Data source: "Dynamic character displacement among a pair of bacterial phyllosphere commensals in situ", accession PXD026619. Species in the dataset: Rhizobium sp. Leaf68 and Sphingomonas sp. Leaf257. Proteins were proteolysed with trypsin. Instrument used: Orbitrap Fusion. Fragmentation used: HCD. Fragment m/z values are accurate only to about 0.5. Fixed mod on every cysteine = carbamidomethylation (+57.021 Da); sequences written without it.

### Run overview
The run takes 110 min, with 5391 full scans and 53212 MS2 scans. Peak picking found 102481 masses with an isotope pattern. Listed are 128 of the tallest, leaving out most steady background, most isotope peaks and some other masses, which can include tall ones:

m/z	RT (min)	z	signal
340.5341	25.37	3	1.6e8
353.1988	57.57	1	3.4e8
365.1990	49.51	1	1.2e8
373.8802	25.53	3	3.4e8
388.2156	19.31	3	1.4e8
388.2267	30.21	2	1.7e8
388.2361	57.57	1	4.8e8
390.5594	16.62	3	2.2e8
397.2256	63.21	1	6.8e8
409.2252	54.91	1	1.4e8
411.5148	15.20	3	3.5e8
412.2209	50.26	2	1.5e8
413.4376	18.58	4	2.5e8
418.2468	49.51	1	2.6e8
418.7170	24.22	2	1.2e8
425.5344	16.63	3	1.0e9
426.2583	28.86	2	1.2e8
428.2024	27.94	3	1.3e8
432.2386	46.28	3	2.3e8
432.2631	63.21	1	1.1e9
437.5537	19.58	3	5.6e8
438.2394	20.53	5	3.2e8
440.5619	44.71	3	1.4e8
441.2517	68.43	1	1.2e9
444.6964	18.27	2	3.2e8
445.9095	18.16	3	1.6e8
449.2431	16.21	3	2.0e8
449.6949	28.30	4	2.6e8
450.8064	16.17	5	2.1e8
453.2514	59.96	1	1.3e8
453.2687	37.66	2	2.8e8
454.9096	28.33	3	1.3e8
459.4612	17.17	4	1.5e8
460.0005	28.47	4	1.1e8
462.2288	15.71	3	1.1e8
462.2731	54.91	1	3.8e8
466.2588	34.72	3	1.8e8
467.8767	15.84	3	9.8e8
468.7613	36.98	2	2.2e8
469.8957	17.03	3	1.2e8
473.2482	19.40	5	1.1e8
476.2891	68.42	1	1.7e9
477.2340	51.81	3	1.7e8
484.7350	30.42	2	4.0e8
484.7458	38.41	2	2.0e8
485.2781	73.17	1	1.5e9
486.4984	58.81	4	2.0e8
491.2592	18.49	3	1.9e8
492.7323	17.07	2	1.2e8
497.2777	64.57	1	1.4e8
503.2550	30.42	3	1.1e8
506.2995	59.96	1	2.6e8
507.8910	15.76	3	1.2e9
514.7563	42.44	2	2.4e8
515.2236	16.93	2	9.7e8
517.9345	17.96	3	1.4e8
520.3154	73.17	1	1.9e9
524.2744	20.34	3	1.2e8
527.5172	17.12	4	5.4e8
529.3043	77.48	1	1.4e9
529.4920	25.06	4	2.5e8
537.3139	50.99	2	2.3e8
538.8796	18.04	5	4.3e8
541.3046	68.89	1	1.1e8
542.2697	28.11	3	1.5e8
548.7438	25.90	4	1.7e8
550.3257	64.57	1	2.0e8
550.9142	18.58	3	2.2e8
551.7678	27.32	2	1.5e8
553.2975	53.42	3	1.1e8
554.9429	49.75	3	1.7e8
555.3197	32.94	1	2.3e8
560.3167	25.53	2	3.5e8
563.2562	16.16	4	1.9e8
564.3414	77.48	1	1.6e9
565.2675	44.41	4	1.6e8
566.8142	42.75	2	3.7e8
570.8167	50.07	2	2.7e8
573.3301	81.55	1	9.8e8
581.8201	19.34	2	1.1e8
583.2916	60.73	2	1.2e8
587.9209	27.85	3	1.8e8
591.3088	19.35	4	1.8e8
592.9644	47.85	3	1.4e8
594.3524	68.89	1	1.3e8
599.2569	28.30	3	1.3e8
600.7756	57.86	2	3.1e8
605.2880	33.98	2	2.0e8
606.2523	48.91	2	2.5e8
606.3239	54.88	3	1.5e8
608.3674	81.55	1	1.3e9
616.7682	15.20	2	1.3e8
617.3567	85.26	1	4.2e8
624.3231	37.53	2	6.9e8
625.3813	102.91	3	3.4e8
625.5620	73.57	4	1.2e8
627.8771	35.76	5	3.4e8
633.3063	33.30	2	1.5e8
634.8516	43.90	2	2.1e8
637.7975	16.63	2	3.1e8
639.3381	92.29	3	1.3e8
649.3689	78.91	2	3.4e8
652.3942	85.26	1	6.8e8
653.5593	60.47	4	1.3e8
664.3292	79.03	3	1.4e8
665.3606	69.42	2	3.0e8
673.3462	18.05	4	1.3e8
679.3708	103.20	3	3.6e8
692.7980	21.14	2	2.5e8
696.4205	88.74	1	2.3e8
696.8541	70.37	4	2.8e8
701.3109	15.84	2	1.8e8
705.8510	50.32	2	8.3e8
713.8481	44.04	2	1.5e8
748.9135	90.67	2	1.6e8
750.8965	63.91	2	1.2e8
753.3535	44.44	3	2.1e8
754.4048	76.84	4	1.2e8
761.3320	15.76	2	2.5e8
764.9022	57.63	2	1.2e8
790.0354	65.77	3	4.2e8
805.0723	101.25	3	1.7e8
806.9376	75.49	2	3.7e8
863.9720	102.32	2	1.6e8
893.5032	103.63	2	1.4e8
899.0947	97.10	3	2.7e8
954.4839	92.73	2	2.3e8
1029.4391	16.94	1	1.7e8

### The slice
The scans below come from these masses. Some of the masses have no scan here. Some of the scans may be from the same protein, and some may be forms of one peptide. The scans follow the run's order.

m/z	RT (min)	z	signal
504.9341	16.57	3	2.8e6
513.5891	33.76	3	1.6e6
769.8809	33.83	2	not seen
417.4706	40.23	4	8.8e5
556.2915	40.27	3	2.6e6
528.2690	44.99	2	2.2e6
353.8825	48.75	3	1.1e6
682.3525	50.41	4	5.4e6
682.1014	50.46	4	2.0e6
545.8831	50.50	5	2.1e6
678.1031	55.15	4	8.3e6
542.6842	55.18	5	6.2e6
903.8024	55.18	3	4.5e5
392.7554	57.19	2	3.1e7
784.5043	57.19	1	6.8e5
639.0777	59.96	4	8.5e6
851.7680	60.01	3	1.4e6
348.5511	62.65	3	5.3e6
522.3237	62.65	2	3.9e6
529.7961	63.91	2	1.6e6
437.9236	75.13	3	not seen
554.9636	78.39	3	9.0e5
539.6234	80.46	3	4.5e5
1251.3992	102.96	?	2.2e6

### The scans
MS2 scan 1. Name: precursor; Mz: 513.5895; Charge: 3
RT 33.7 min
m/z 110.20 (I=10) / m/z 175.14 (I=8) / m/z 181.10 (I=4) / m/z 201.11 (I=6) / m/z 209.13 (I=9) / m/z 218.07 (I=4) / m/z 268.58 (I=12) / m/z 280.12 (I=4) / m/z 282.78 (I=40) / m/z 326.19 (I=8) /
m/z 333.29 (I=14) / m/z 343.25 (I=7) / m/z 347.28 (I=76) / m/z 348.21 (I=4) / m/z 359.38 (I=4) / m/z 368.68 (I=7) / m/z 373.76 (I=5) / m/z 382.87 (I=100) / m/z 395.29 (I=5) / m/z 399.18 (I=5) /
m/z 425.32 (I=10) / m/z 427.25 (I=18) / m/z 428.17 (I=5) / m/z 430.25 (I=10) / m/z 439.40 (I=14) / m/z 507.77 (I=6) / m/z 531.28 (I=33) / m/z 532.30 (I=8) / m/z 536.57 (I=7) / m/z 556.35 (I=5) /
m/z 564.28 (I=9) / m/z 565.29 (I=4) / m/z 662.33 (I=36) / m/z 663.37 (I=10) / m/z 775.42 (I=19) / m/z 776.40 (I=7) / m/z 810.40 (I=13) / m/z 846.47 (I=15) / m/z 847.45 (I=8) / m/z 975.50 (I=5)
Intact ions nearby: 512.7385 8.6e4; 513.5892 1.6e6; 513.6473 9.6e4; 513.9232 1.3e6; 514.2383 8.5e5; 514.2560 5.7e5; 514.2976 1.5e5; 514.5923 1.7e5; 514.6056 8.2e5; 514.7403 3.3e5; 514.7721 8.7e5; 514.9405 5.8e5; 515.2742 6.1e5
Matched peaks:
y1: 175.14
a2: 181.10
b2: 209.13
b3: 280.12
b5^2+: 282.78
y3-17: 326.19
y3: 343.25
b6^2+: 347.28
b7-18^2+: 373.76
b7^2+: 382.87
b4: 427.25
b4 iso1: 428.17
y4: 430.25
b8^2+: 439.40
parent-18^3+: 507.77
y5: 531.28
y5 iso1: 532.30
b5: 564.28
b5 iso1: 565.29
y6: 662.33
y6 iso1: 663.37
y7: 775.42
y7 iso1: 776.40
y8: 846.47
y8 iso1: 847.45
y9: 975.50
Putative IDs:
  HAAFHEALMTSPAR [99%]
Protein: DsbA family protein (HKX05_19330, A0A7Y7QZE5, Sphingomonas sanguinis)

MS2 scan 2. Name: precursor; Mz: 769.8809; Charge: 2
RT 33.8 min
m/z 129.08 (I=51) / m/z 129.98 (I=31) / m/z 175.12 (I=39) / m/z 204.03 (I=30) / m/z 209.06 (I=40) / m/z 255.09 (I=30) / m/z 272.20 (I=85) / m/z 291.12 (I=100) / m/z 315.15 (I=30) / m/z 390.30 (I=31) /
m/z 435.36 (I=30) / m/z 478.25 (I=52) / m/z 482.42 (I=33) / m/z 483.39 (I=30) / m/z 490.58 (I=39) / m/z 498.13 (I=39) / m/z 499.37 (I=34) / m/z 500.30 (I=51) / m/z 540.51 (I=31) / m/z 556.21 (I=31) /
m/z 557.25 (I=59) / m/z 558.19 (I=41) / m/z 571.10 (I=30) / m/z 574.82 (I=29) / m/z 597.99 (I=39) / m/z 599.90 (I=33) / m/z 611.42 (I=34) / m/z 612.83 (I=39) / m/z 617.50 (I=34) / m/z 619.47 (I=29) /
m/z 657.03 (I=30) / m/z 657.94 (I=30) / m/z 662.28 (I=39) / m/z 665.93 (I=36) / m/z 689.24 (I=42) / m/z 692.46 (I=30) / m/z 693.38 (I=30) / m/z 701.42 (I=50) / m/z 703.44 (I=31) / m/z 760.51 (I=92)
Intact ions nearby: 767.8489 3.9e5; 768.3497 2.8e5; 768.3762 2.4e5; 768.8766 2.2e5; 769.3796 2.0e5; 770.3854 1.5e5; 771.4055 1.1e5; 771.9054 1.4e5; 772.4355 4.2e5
Same neutral mass as scan 1, at another charge and at about the same time. The peaks in common include that scan's b2, y1 and y6.
Matched peaks:
y1: 175.12
b2: 209.06
y6: 662.28
y12^2+: 665.93
y13-18^2+: 692.46
b6: 693.38
y13^2+: 701.42
Putative IDs:
  HAAFHEALMTSPAR [90%]
Protein: DsbA family protein (HKX05_19330, A0A7Y7QZE5, Sphingomonas sanguinis)

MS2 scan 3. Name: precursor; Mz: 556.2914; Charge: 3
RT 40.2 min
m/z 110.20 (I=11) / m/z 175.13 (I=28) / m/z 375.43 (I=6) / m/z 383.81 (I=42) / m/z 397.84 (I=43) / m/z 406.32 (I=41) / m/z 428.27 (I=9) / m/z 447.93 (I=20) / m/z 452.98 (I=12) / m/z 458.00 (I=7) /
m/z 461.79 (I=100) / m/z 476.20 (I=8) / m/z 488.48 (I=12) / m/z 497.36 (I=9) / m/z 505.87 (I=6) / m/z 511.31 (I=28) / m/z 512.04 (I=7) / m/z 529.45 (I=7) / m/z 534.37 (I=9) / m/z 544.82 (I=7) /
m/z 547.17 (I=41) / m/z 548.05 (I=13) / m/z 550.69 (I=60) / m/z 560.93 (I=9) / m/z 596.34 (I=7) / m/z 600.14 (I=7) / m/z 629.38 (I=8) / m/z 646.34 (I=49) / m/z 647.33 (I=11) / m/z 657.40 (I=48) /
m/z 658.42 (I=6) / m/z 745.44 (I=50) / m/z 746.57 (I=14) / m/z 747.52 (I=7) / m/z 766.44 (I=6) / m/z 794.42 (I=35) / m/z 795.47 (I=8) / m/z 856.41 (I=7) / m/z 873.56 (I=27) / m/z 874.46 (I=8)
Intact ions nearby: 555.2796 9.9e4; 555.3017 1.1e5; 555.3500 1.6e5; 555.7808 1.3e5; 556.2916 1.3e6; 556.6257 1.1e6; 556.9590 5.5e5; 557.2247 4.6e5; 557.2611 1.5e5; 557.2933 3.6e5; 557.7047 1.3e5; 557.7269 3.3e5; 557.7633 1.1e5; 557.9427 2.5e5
Matched peaks:
imm. H: 110.20
y1: 175.13
b7^2+: 397.84
y7-18^2+: 428.27
b8-18^2+: 452.98
b8^2+: 461.79
y3: 476.20
y8^2+: 505.87
b9^2+ or b4-18: 511.31
y9^2+: 534.37
y4: 547.17
y4 iso1: 548.05
parent-18^3+: 550.69
b10^2+ or y10-18^2+: 560.93
b11^2+: 596.34
a6 or y5-17: 629.38
y5: 646.34
y5 iso1: 647.33
b6: 657.40
b6 iso1: 658.42
y6: 745.44
y6 iso1: 746.57
b7: 794.42
b7 iso1: 795.47
y7-17: 856.41
y7: 873.56
y7 iso1: 874.46
Putative IDs:
  RLMQAGHQVVAWDR [99%]
Protein: Decarboxylating 6-phosphogluconate dehydrogenase (gnd, A0A7Y7QSN2, Sphingomonas sanguinis)

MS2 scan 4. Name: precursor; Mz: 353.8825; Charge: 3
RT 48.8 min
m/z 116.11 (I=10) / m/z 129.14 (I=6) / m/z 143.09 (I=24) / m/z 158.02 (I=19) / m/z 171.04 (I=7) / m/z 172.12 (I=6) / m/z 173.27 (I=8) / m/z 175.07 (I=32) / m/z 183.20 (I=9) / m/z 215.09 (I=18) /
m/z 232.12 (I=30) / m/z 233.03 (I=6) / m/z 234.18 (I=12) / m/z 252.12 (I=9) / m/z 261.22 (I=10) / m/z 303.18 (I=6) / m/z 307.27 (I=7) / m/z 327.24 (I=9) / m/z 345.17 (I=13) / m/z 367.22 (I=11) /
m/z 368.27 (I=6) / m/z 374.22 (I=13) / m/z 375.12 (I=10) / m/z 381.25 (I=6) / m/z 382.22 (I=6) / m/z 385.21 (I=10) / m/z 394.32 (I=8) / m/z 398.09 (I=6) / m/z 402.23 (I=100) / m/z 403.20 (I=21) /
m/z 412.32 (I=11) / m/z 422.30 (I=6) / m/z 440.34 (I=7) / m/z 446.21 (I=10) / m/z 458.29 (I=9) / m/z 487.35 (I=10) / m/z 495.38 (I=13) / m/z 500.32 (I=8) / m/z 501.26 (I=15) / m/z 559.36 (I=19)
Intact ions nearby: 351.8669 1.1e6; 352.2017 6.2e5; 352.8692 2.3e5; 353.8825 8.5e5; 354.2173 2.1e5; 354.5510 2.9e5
Matched peaks:
y1-17: 158.02
y3^2+: 173.27
y1: 175.07
y2-17: 215.09
y2: 232.12
y3: 345.17
y4-17: 385.21
y4: 402.23
y4 iso1: 403.20
b4: 446.21
y5: 501.26
b5: 559.36
Putative IDs:
  M[Oxidation]KIGLVGLGR [99%]
Protein: Decarboxylating 6-phosphogluconate dehydrogenase (gnd, A0A7Y7QSN2, Sphingomonas sanguinis)

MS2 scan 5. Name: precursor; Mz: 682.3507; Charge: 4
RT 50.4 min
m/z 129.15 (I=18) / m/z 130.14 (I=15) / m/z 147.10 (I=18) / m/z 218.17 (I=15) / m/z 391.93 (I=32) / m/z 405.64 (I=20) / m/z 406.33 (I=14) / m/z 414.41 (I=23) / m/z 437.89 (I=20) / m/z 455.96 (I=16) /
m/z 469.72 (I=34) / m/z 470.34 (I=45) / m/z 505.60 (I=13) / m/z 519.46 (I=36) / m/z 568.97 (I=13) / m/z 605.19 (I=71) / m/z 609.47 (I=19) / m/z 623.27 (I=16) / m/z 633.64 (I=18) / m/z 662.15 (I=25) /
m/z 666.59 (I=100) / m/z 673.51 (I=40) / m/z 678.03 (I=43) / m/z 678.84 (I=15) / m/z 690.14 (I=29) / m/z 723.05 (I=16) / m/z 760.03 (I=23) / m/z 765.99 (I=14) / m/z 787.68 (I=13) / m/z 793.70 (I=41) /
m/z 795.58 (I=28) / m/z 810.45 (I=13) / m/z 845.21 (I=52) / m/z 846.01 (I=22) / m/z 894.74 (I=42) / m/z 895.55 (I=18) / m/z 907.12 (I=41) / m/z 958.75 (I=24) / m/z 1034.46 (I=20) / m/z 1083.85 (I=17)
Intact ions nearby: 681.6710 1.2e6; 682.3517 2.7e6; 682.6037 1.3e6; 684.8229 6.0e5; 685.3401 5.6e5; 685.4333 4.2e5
Matched peaks:
a1 or y1-18: 129.15
y1: 147.10
y2: 218.17
b7^2+: 405.64
y4-18: 414.41
b8^2+: 469.72
b9^2+: 519.46
b10^2+: 568.97
y11^2+: 609.47
b16^3+: 623.27
b6: 673.51
b19^3+: 723.05
y13^2+: 760.03
y14^2+: 795.58
b7: 810.45
y15^2+: 845.21
y16^2+: 894.74
y17^2+: 958.75
b18^2+: 1034.46
b19^2+: 1083.85
Putative IDs:
  RLM[Oxidation]QAGHQVVAWDRSDEAVQTLAK at M+1 [75%]
  RLM[Oxidation]QAGHQ[Deamidated]VVAWDRSDEAVQTLAK [10%]
  something unlisted [15%]
Either deamidation, or the instrument picked a heavier isotope.
Protein: Decarboxylating 6-phosphogluconate dehydrogenase (gnd, A0A7Y7QSN2, Sphingomonas sanguinis)

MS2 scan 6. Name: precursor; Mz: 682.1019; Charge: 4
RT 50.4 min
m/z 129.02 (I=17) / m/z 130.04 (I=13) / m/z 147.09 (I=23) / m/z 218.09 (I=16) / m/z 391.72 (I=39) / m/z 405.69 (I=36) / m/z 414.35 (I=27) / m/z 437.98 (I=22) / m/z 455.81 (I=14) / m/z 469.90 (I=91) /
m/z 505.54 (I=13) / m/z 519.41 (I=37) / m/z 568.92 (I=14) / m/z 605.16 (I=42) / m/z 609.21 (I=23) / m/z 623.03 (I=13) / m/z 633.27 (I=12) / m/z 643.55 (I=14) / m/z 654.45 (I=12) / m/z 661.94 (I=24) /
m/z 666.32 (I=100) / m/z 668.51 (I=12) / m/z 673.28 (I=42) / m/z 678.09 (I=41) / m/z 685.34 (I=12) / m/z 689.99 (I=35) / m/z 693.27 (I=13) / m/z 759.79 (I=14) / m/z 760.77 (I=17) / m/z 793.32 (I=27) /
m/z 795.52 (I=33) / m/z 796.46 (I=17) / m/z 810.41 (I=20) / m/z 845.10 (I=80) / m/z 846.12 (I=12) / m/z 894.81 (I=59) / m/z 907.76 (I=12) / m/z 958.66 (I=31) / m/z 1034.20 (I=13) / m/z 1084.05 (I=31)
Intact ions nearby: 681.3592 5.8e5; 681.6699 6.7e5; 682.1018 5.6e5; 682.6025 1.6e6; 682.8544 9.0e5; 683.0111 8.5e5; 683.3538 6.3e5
Matched peaks:
a1 or y1-18: 129.02
y1: 147.09
y2: 218.09
b7^2+: 405.69
y4-18: 414.35
b8^2+: 469.90
b9^2+: 519.41
b10^2+: 568.92
y11^2+: 609.21
b16^3+: 623.03
b6: 673.28
y18^3+: 685.34
b18^3+: 689.99
y13^2+: 759.79
b7-17 or b21-18^3+: 793.32
y14^2+: 795.52
b7: 810.41
y15^2+: 845.10
y16^2+: 894.81
y17^2+: 958.66
b18^2+: 1034.20
Putative IDs:
  RLM[Oxidation]QAGHQVVAWDRSDEAVQTLAK [99%]
Protein: Decarboxylating 6-phosphogluconate dehydrogenase (gnd, A0A7Y7QSN2, Sphingomonas sanguinis)

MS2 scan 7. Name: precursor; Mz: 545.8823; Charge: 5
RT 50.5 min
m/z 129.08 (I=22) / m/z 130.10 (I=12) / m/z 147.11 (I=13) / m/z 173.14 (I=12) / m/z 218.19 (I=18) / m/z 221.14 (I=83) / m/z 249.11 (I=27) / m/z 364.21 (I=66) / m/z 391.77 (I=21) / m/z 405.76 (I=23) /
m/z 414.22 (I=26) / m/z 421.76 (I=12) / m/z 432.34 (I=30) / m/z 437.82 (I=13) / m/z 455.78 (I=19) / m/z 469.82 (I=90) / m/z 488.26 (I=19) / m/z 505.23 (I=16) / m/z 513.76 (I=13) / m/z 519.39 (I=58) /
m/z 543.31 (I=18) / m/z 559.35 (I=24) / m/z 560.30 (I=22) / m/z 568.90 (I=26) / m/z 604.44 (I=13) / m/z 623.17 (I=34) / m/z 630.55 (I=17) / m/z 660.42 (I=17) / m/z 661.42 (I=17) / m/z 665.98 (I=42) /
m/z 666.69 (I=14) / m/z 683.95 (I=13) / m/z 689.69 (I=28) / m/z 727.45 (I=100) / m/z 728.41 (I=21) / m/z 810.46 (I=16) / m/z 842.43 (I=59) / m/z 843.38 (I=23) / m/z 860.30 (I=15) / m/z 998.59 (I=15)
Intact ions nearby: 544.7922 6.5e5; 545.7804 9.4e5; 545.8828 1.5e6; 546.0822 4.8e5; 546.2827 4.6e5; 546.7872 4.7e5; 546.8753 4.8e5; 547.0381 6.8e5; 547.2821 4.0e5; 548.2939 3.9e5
Same neutral mass as scan 6, in a different charge state and at about the same time. The peaks in common include that scan's b7, b7^2+, b8^2+, b9^2+, b10^2+, b16^3+, y1 and y2.
Matched peaks:
a1 or y1-18: 129.08
y1: 147.11
y2: 218.19
b7^2+: 405.76
y4-18: 414.22
y4: 432.34
b8^2+: 469.82
b9^2+: 519.39
y5-17: 543.31
b10^2+: 568.90
b11^2+: 604.44
b16^3+: 623.17
b17^3+: 665.98
b7: 810.46
y8-17: 842.43
y8-17 iso1: 843.38
b17^2+: 998.59
Putative IDs:
  RLM[Oxidation]QAGHQVVAWDRSDEAVQTLAK [99%]
Protein: Decarboxylating 6-phosphogluconate dehydrogenase (gnd, A0A7Y7QSN2, Sphingomonas sanguinis)

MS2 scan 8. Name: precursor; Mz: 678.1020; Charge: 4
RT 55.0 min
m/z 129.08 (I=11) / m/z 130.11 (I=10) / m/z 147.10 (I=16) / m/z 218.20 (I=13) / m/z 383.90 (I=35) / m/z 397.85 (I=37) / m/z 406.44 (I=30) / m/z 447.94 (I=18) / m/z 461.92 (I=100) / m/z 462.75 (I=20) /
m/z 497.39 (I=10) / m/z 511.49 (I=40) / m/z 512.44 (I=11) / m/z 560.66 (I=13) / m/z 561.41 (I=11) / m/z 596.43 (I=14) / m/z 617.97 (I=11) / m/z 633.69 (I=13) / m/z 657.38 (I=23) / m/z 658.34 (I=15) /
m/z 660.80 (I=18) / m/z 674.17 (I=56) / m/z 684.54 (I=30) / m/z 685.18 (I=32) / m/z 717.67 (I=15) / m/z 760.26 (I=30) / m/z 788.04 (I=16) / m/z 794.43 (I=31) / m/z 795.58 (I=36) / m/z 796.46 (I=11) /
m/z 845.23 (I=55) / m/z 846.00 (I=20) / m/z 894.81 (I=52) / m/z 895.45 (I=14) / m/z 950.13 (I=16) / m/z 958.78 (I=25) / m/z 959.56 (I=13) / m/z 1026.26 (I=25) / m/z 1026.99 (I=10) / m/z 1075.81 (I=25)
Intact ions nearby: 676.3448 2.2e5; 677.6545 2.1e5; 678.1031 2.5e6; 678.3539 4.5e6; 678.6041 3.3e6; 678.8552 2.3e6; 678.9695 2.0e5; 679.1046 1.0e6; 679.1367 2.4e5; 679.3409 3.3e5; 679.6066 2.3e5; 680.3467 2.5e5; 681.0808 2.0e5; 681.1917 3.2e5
Relative to scan 7, this peptide measures about 16.00 Da lighter. Recurring here: that scan's y1 and y2. Shifted by that mass, divided by the ion's charge: that scan's b7 to 794.43, b7^2+ to 397.85, b8^2+ to 461.92, b9^2+ to 511.49, b11^2+ to 596.43.
Matched peaks:
a1 or y1-18: 129.08
y1: 147.10
y2: 218.20
b7^2+: 397.85
b8^2+: 461.92
b9^2+: 511.49
b11^2+: 596.43
b16^3+: 617.97
b6: 657.38
b17^3+: 660.80
b18^3+: 684.54
y18^3+: 685.18
b19^3+: 717.67
y13^2+ or b20^3+: 760.26
b7: 794.43
y14^2+: 795.58
y15^2+: 845.23
y16^2+: 894.81
y17^2+: 958.78
b18^2+: 1026.26
y18^2+: 1026.99
b19^2+: 1075.81
Putative IDs:
  RLMQAGHQVVAWDRSDEAVQTLAK [99%]
Protein: Decarboxylating 6-phosphogluconate dehydrogenase (gnd, A0A7Y7QSN2, Sphingomonas sanguinis)

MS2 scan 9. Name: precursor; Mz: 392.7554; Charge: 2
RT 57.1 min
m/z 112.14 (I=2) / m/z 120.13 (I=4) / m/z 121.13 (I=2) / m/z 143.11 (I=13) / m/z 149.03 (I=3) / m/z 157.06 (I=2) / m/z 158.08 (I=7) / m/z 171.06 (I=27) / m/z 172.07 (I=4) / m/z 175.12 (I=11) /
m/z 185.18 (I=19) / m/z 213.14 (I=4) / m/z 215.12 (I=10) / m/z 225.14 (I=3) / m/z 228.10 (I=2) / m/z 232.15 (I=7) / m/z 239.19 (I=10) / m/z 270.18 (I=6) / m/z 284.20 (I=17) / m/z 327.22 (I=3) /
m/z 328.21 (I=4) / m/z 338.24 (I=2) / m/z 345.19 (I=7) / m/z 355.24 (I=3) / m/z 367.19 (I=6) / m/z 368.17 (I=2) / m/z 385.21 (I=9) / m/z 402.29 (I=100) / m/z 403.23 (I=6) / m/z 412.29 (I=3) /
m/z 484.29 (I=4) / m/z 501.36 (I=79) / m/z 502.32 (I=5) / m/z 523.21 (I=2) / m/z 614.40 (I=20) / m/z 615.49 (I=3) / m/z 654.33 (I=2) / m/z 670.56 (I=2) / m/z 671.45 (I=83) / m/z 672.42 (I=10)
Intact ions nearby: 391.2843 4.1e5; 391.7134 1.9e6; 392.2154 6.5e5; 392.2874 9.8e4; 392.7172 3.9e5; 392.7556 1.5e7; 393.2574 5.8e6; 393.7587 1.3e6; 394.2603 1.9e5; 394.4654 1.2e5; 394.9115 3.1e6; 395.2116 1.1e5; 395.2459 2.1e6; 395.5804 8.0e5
Relative to scan 4, the neutral mass is about 275.13 Da lighter. Shared peaks include scan 4's y1, y2, y3, y4 and y5. Moved by the same mass: scan 4's b4 to 171.06 (b2 here), b5 to 284.20 (b3 here).
Matched peaks:
a2: 143.11
y1-18: 157.06
y1-17: 158.08
b2: 171.06
y1: 175.12
y2-17: 215.12
y2: 232.15
b3: 284.20
y3-18: 327.22
y3-17: 328.21
y3: 345.19
a4: 355.24
y4-17: 385.21
y4: 402.29
y4 iso1: 403.23
a5: 412.29
y5-17: 484.29
y5: 501.36
y5 iso1: 502.32
y6: 614.40
y6 iso1: 615.49
y7: 671.45
y7 iso1: 672.42
Putative IDs:
  IGLVGLGR [99%]
Protein: Decarboxylating 6-phosphogluconate dehydrogenase (gnd, A0A7Y7QSN2, Sphingomonas sanguinis)

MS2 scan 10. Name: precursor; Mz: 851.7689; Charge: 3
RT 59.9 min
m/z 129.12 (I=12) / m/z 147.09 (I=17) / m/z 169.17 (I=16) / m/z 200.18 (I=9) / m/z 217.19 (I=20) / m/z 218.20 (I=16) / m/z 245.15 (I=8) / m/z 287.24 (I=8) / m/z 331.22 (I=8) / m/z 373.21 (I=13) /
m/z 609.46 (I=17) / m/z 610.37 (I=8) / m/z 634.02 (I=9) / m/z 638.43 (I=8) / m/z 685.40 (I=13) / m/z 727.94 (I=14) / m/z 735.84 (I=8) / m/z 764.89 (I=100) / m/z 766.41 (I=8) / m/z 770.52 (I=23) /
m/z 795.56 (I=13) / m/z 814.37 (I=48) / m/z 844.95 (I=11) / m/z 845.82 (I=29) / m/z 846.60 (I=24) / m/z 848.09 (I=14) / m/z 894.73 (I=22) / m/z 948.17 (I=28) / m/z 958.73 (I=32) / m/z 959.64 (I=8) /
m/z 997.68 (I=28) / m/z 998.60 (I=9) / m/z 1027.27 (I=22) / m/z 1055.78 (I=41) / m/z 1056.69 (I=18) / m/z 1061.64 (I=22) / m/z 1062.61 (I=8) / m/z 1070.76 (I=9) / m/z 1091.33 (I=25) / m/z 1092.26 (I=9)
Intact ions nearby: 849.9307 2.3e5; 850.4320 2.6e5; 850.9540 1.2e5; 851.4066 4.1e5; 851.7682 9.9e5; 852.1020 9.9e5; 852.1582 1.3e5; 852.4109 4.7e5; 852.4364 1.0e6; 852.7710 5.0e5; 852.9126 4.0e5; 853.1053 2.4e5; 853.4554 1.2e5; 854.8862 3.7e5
Against scan 8, the neutral mass is about 156.09 Da lighter. Shared peaks include scan 8's y1, y14^2+, y15^2+, y16^2+, y17^2+, y18^2+ and y18^3+. Shifted by that mass, divided by the ion's charge: scan 8's b7 to 638.43 (b6 here), b18^2+ to 948.17 (b17^2+ here), b19^2+ to 997.68 (b18^2+ here).
Matched peaks:
y1-18: 129.12
y1: 147.09
y2-18: 200.18
a2: 217.19
b2: 245.15
y3: 331.22
b3: 373.21
y11^2+: 609.46
b6: 638.43
y18^3+: 685.40
y20^3+: 727.94
b20-18^3+: 735.84
b7: 766.41
y21^3+: 770.52
y14^2+: 795.56
y22^3+: 814.37
y15^2+: 844.95
parent-18^3+: 845.82
b15^2+: 848.09
y16^2+: 894.73
b17^2+: 948.17
y17^2+: 958.73
b18^2+: 997.68
y18^2+: 1027.27
y19^2+: 1055.78
y10 or b19^2+: 1061.64
y20^2+: 1091.33
Putative IDs:
  LMQAGHQVVAWDRSDEAVQTLAK [99%]
Protein: Decarboxylating 6-phosphogluconate dehydrogenase (gnd, A0A7Y7QSN2, Sphingomonas sanguinis)

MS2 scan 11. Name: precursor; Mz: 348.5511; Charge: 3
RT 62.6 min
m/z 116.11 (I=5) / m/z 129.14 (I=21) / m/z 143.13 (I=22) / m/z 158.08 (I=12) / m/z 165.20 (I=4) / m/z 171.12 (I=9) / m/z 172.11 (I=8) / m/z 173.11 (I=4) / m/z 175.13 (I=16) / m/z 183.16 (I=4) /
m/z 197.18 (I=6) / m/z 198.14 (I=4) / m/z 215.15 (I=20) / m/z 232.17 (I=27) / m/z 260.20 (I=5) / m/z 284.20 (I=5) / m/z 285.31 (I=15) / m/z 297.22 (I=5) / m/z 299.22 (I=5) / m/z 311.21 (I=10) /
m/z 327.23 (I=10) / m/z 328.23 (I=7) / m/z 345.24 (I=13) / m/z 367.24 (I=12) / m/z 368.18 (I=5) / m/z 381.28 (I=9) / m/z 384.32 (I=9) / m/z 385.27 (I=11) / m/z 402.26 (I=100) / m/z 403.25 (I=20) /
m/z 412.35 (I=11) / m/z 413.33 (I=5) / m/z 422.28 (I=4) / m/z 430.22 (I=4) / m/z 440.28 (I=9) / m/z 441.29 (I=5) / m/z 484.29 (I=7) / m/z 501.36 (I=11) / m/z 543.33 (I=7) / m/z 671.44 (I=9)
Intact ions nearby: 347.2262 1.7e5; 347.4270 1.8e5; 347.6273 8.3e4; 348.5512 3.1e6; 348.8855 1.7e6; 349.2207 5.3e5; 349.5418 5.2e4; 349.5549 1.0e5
Compared with scan 4, the neutral mass is about 15.99 Da lighter. Shared peaks include that scan's y1, y2, y3, y4 and y5. Shifted by that mass: that scan's b4 to 430.22, b5 to 543.33.
Matched peaks:
y1-17: 158.08
y1: 175.13
y2-17: 215.15
y2: 232.17
b2: 260.20
y3-18: 327.23
y3: 345.24
y4-17: 385.27
y4: 402.26
y4 iso1: 403.25
b4-18: 412.35
b4: 430.22
y5-17: 484.29
y5: 501.36
b5: 543.33
y7: 671.44
Putative IDs:
  MKIGLVGLGR [98%]
Protein: Decarboxylating 6-phosphogluconate dehydrogenase (gnd, A0A7Y7QSN2, Sphingomonas sanguinis)

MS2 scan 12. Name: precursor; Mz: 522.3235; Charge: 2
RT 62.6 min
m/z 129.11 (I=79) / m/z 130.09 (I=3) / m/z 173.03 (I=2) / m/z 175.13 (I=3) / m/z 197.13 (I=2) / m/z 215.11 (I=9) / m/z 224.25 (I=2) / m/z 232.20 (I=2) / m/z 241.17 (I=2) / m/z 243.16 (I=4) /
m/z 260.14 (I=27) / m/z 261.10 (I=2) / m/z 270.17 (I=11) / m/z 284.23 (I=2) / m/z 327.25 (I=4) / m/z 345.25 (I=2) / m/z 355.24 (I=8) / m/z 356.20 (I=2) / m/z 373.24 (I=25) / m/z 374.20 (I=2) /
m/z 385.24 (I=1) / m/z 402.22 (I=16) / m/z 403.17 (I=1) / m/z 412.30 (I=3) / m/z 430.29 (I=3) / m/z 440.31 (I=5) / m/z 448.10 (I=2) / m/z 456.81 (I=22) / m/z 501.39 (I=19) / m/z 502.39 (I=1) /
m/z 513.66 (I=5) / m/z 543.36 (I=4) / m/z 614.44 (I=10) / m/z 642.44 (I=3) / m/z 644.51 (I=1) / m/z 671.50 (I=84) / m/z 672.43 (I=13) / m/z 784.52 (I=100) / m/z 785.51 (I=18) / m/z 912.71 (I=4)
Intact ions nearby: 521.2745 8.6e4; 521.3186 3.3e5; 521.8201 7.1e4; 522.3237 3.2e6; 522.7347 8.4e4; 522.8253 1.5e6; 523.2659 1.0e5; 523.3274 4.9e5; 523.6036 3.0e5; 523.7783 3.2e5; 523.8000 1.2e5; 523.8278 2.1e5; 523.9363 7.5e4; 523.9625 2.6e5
The same neutral mass as scan 11, in a different charge state and at about the same time. Recurring here: scan 11's b2, b4, b5, y1, y4, y5 and y7.
Matched peaks:
y1: 175.13
y2-17: 215.11
b2-17: 243.16
b2: 260.14
y3-18: 327.25
b3-18: 355.24
b3: 373.24
b3 iso1: 374.20
y4: 402.22
y4 iso1: 403.17
b4-18: 412.30
b4: 430.29
y9^2+: 456.81
y5: 501.39
y5 iso1: 502.39
b5: 543.36
y6: 614.44
b6: 642.44
y7: 671.50
y7 iso1: 672.43
y8: 784.52
y8 iso1: 785.51
y9: 912.71
Putative IDs:
  MKIGLVGLGR [99%]
Protein: Decarboxylating 6-phosphogluconate dehydrogenase (gnd, A0A7Y7QSN2, Sphingomonas sanguinis)

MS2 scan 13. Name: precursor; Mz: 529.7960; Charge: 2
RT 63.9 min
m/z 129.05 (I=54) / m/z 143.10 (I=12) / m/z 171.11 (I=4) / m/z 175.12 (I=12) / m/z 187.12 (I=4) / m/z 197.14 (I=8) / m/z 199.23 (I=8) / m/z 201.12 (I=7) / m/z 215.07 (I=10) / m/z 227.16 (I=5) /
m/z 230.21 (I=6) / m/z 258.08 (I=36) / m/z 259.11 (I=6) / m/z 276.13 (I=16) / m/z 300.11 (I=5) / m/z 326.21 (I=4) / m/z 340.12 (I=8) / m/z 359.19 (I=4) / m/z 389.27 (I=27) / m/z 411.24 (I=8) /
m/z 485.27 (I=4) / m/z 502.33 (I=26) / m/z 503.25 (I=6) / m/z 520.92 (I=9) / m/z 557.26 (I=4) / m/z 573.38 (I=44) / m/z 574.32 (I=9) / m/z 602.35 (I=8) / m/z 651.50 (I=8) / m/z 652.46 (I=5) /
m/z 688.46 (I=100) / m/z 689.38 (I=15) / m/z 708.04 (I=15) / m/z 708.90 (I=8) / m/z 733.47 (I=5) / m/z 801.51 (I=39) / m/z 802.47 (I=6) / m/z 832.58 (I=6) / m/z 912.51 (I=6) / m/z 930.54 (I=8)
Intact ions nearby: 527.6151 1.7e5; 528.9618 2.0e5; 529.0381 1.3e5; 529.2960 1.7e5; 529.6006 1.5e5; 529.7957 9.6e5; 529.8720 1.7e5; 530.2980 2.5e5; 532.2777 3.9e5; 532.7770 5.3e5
Matched peaks:
b2: 129.05
y1: 175.12
a3: 230.21
b3: 258.08
y2: 276.13
y3: 389.27
y4-17: 485.27
y4: 502.33
y4 iso1: 503.25
parent-18^2+: 520.92
b6: 557.26
y5: 573.38
y5 iso1: 574.32
y6: 688.46
y6 iso1: 689.38
y7: 801.51
y7 iso1: 802.47
y8-18: 912.51
y8: 930.54
Putative IDs:
  GAEIDALLTR [99%]
Protein: DsbA family protein (HKX05_19330, A0A7Y7QZE5, Sphingomonas sanguinis)

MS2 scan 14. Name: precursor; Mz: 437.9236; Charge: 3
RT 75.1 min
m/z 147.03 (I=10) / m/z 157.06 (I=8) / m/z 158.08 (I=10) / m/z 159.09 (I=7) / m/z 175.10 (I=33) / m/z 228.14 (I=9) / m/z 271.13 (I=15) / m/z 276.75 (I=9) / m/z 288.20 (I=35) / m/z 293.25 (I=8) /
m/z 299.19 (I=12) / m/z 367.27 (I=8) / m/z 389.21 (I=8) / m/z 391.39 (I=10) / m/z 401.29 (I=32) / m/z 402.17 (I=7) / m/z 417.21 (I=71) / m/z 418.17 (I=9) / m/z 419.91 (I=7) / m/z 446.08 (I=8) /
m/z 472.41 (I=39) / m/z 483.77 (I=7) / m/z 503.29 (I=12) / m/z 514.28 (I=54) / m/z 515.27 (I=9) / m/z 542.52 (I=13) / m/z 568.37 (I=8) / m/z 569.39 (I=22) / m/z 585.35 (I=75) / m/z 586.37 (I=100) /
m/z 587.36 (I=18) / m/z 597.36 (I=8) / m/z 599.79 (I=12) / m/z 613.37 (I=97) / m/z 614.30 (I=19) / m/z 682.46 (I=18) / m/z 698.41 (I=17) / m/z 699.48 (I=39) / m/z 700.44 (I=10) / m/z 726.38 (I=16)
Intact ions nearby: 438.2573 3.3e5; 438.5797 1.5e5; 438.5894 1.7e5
Matched peaks:
y1-18: 157.06
y1-17: 158.08
y1: 175.10
b2-17 or y2-17: 271.13
y2 or b2: 288.20
a3: 389.21
y3: 401.29
y3 iso1: 402.17
b3: 417.21
b3 iso1: 418.17
y4: 472.41
b4: 514.28
b4 iso1: 515.27
y5-18: 568.37
y5: 586.37
y5 iso1: 587.36
b5: 613.37
b5 iso1: 614.30
y6-17: 682.46
y6: 699.48
y6 iso1: 700.44
b6: 726.38
Putative IDs:
  RMEPVLNALLR [99%]
Protein: DsbA family protein (HKX05_19330, A0A7Y7QZE5, Sphingomonas sanguinis)

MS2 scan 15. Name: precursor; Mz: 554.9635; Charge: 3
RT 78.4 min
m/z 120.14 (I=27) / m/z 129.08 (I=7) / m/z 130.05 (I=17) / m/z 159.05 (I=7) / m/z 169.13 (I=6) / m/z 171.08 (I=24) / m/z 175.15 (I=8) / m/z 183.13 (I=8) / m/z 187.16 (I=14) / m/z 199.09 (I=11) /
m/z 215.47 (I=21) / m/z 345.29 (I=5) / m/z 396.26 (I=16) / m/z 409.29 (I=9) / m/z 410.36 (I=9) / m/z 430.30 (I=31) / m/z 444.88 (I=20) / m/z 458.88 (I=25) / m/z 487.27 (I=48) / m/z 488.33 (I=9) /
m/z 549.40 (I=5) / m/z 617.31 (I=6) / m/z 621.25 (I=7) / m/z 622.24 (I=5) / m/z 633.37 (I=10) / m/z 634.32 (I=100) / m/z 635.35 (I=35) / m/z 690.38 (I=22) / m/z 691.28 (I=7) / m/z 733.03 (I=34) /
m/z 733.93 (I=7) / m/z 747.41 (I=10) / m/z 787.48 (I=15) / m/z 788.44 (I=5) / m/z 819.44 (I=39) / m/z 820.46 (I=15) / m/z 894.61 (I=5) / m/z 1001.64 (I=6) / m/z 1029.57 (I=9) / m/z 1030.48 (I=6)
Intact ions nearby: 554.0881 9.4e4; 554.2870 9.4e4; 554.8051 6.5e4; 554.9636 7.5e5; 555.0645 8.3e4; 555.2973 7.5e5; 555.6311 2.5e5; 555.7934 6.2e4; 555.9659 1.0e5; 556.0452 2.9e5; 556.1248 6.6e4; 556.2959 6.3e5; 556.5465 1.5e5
Matched peaks:
imm. F: 120.14
imm. W: 159.05
a2: 171.08
y1: 175.15
b2: 199.09
y4: 430.30
b7^2+: 458.88
y5: 487.27
y5 iso1: 488.33
b5: 633.37
y6: 634.32
y6 iso1: 635.35
y12^2+: 733.03
y7: 747.41
b6: 819.44
b6 iso1: 820.46
b8: 1029.57
Putative IDs:
  VVYRDWPIFGPASR [99%]
Protein: DsbA family protein (HKX05_19330, A0A7Y7QZE5, Sphingomonas sanguinis)

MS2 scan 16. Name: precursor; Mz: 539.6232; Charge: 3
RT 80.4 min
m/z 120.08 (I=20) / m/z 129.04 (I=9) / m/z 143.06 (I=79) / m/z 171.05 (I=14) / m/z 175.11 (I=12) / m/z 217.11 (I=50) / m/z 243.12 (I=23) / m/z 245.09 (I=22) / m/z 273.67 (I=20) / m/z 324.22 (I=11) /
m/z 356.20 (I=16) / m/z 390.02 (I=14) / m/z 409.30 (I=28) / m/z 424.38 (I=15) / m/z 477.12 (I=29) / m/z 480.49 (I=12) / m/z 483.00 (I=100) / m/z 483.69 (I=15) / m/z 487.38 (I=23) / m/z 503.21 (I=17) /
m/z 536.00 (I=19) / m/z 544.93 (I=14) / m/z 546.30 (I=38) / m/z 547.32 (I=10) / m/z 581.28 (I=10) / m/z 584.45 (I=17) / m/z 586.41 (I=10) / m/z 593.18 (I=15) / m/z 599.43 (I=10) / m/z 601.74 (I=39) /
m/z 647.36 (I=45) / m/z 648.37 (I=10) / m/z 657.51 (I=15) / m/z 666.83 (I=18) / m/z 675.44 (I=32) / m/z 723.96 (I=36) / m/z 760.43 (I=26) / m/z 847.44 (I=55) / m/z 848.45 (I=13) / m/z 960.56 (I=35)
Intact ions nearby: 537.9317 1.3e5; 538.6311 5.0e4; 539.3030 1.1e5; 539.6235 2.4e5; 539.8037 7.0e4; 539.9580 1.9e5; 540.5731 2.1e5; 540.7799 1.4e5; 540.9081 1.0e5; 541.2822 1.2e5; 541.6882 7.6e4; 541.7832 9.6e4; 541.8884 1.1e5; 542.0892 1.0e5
Matched peaks:
imm. F: 120.08
a2: 143.06
b2: 171.05
y1: 175.11
y4^2+: 273.67
y5^2+: 324.22
y3: 409.30
y7^2+: 424.38
y12^3+: 483.00
y9^2+: 544.93
y4: 546.30
y4 iso1: 547.32
y10^2+: 601.74
y5: 647.36
b6: 657.51
y11^2+: 675.44
y12^2+: 723.96
y6: 760.43
y7: 847.44
y7 iso1: 848.45
y8: 960.56
Putative IDs:
  GLPFNQLSLTHSFR [99%]
Protein: DNA 3'-5' helicase (addA, A0A7Y7UPA0, Sphingomonas sanguinis)

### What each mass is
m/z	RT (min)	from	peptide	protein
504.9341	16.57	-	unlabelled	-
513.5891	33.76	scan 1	HAAFHEALMTSPAR	DsbA family protein (A0A7Y7QZE5)
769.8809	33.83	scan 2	HAAFHEALMTSPAR	DsbA family protein (A0A7Y7QZE5)
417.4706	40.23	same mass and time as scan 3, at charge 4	RLMQAGHQVVAWDR	gnd
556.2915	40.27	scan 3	RLMQAGHQVVAWDR	gnd
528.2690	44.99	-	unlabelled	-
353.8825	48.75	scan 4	M[Oxidation]KIGLVGLGR	gnd
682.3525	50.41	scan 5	RLM[Oxidation]QAGHQVVAWDRSDEAVQTLAK at M+1 (uncertain)	gnd
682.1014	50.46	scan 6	RLM[Oxidation]QAGHQVVAWDRSDEAVQTLAK	gnd
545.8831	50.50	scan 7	RLM[Oxidation]QAGHQVVAWDRSDEAVQTLAK	gnd
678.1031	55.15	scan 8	RLMQAGHQVVAWDRSDEAVQTLAK	gnd
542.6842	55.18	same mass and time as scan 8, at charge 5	RLMQAGHQVVAWDRSDEAVQTLAK	gnd
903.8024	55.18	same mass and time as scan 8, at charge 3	RLMQAGHQVVAWDRSDEAVQTLAK	gnd
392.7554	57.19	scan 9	IGLVGLGR	gnd
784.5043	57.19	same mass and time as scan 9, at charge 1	IGLVGLGR	gnd
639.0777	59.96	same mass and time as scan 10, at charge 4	LMQAGHQVVAWDRSDEAVQTLAK	gnd
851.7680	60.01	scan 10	LMQAGHQVVAWDRSDEAVQTLAK	gnd
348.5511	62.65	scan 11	MKIGLVGLGR	gnd
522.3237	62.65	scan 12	MKIGLVGLGR	gnd
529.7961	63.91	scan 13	GAEIDALLTR	DsbA family protein (A0A7Y7QZE5)
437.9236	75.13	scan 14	RMEPVLNALLR	DsbA family protein (A0A7Y7QZE5)
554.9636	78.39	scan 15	VVYRDWPIFGPASR	DsbA family protein (A0A7Y7QZE5)
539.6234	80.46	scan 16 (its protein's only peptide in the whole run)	GLPFNQLSLTHSFR	addA (rests on one peptide)
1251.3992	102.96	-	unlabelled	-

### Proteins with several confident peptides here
- Scans 1, 2, 13, 14 and 15: 4 peptides of DsbA family protein (HKX05_19330, A0A7Y7QZE5, Sphingomonas sanguinis). These scans cover residues 67-77, 84-97, 112-125 and 153-162 of its 208 residues.
- Scans 3, 4, 5, 6, 7, 8, 9, 10, 11 and 12: 5 peptides of Decarboxylating 6-phosphogluconate dehydrogenase (gnd, A0A7Y7QSN2, Sphingomonas sanguinis). These scans cover residues 1-10 and 18-41 of its 327 residues.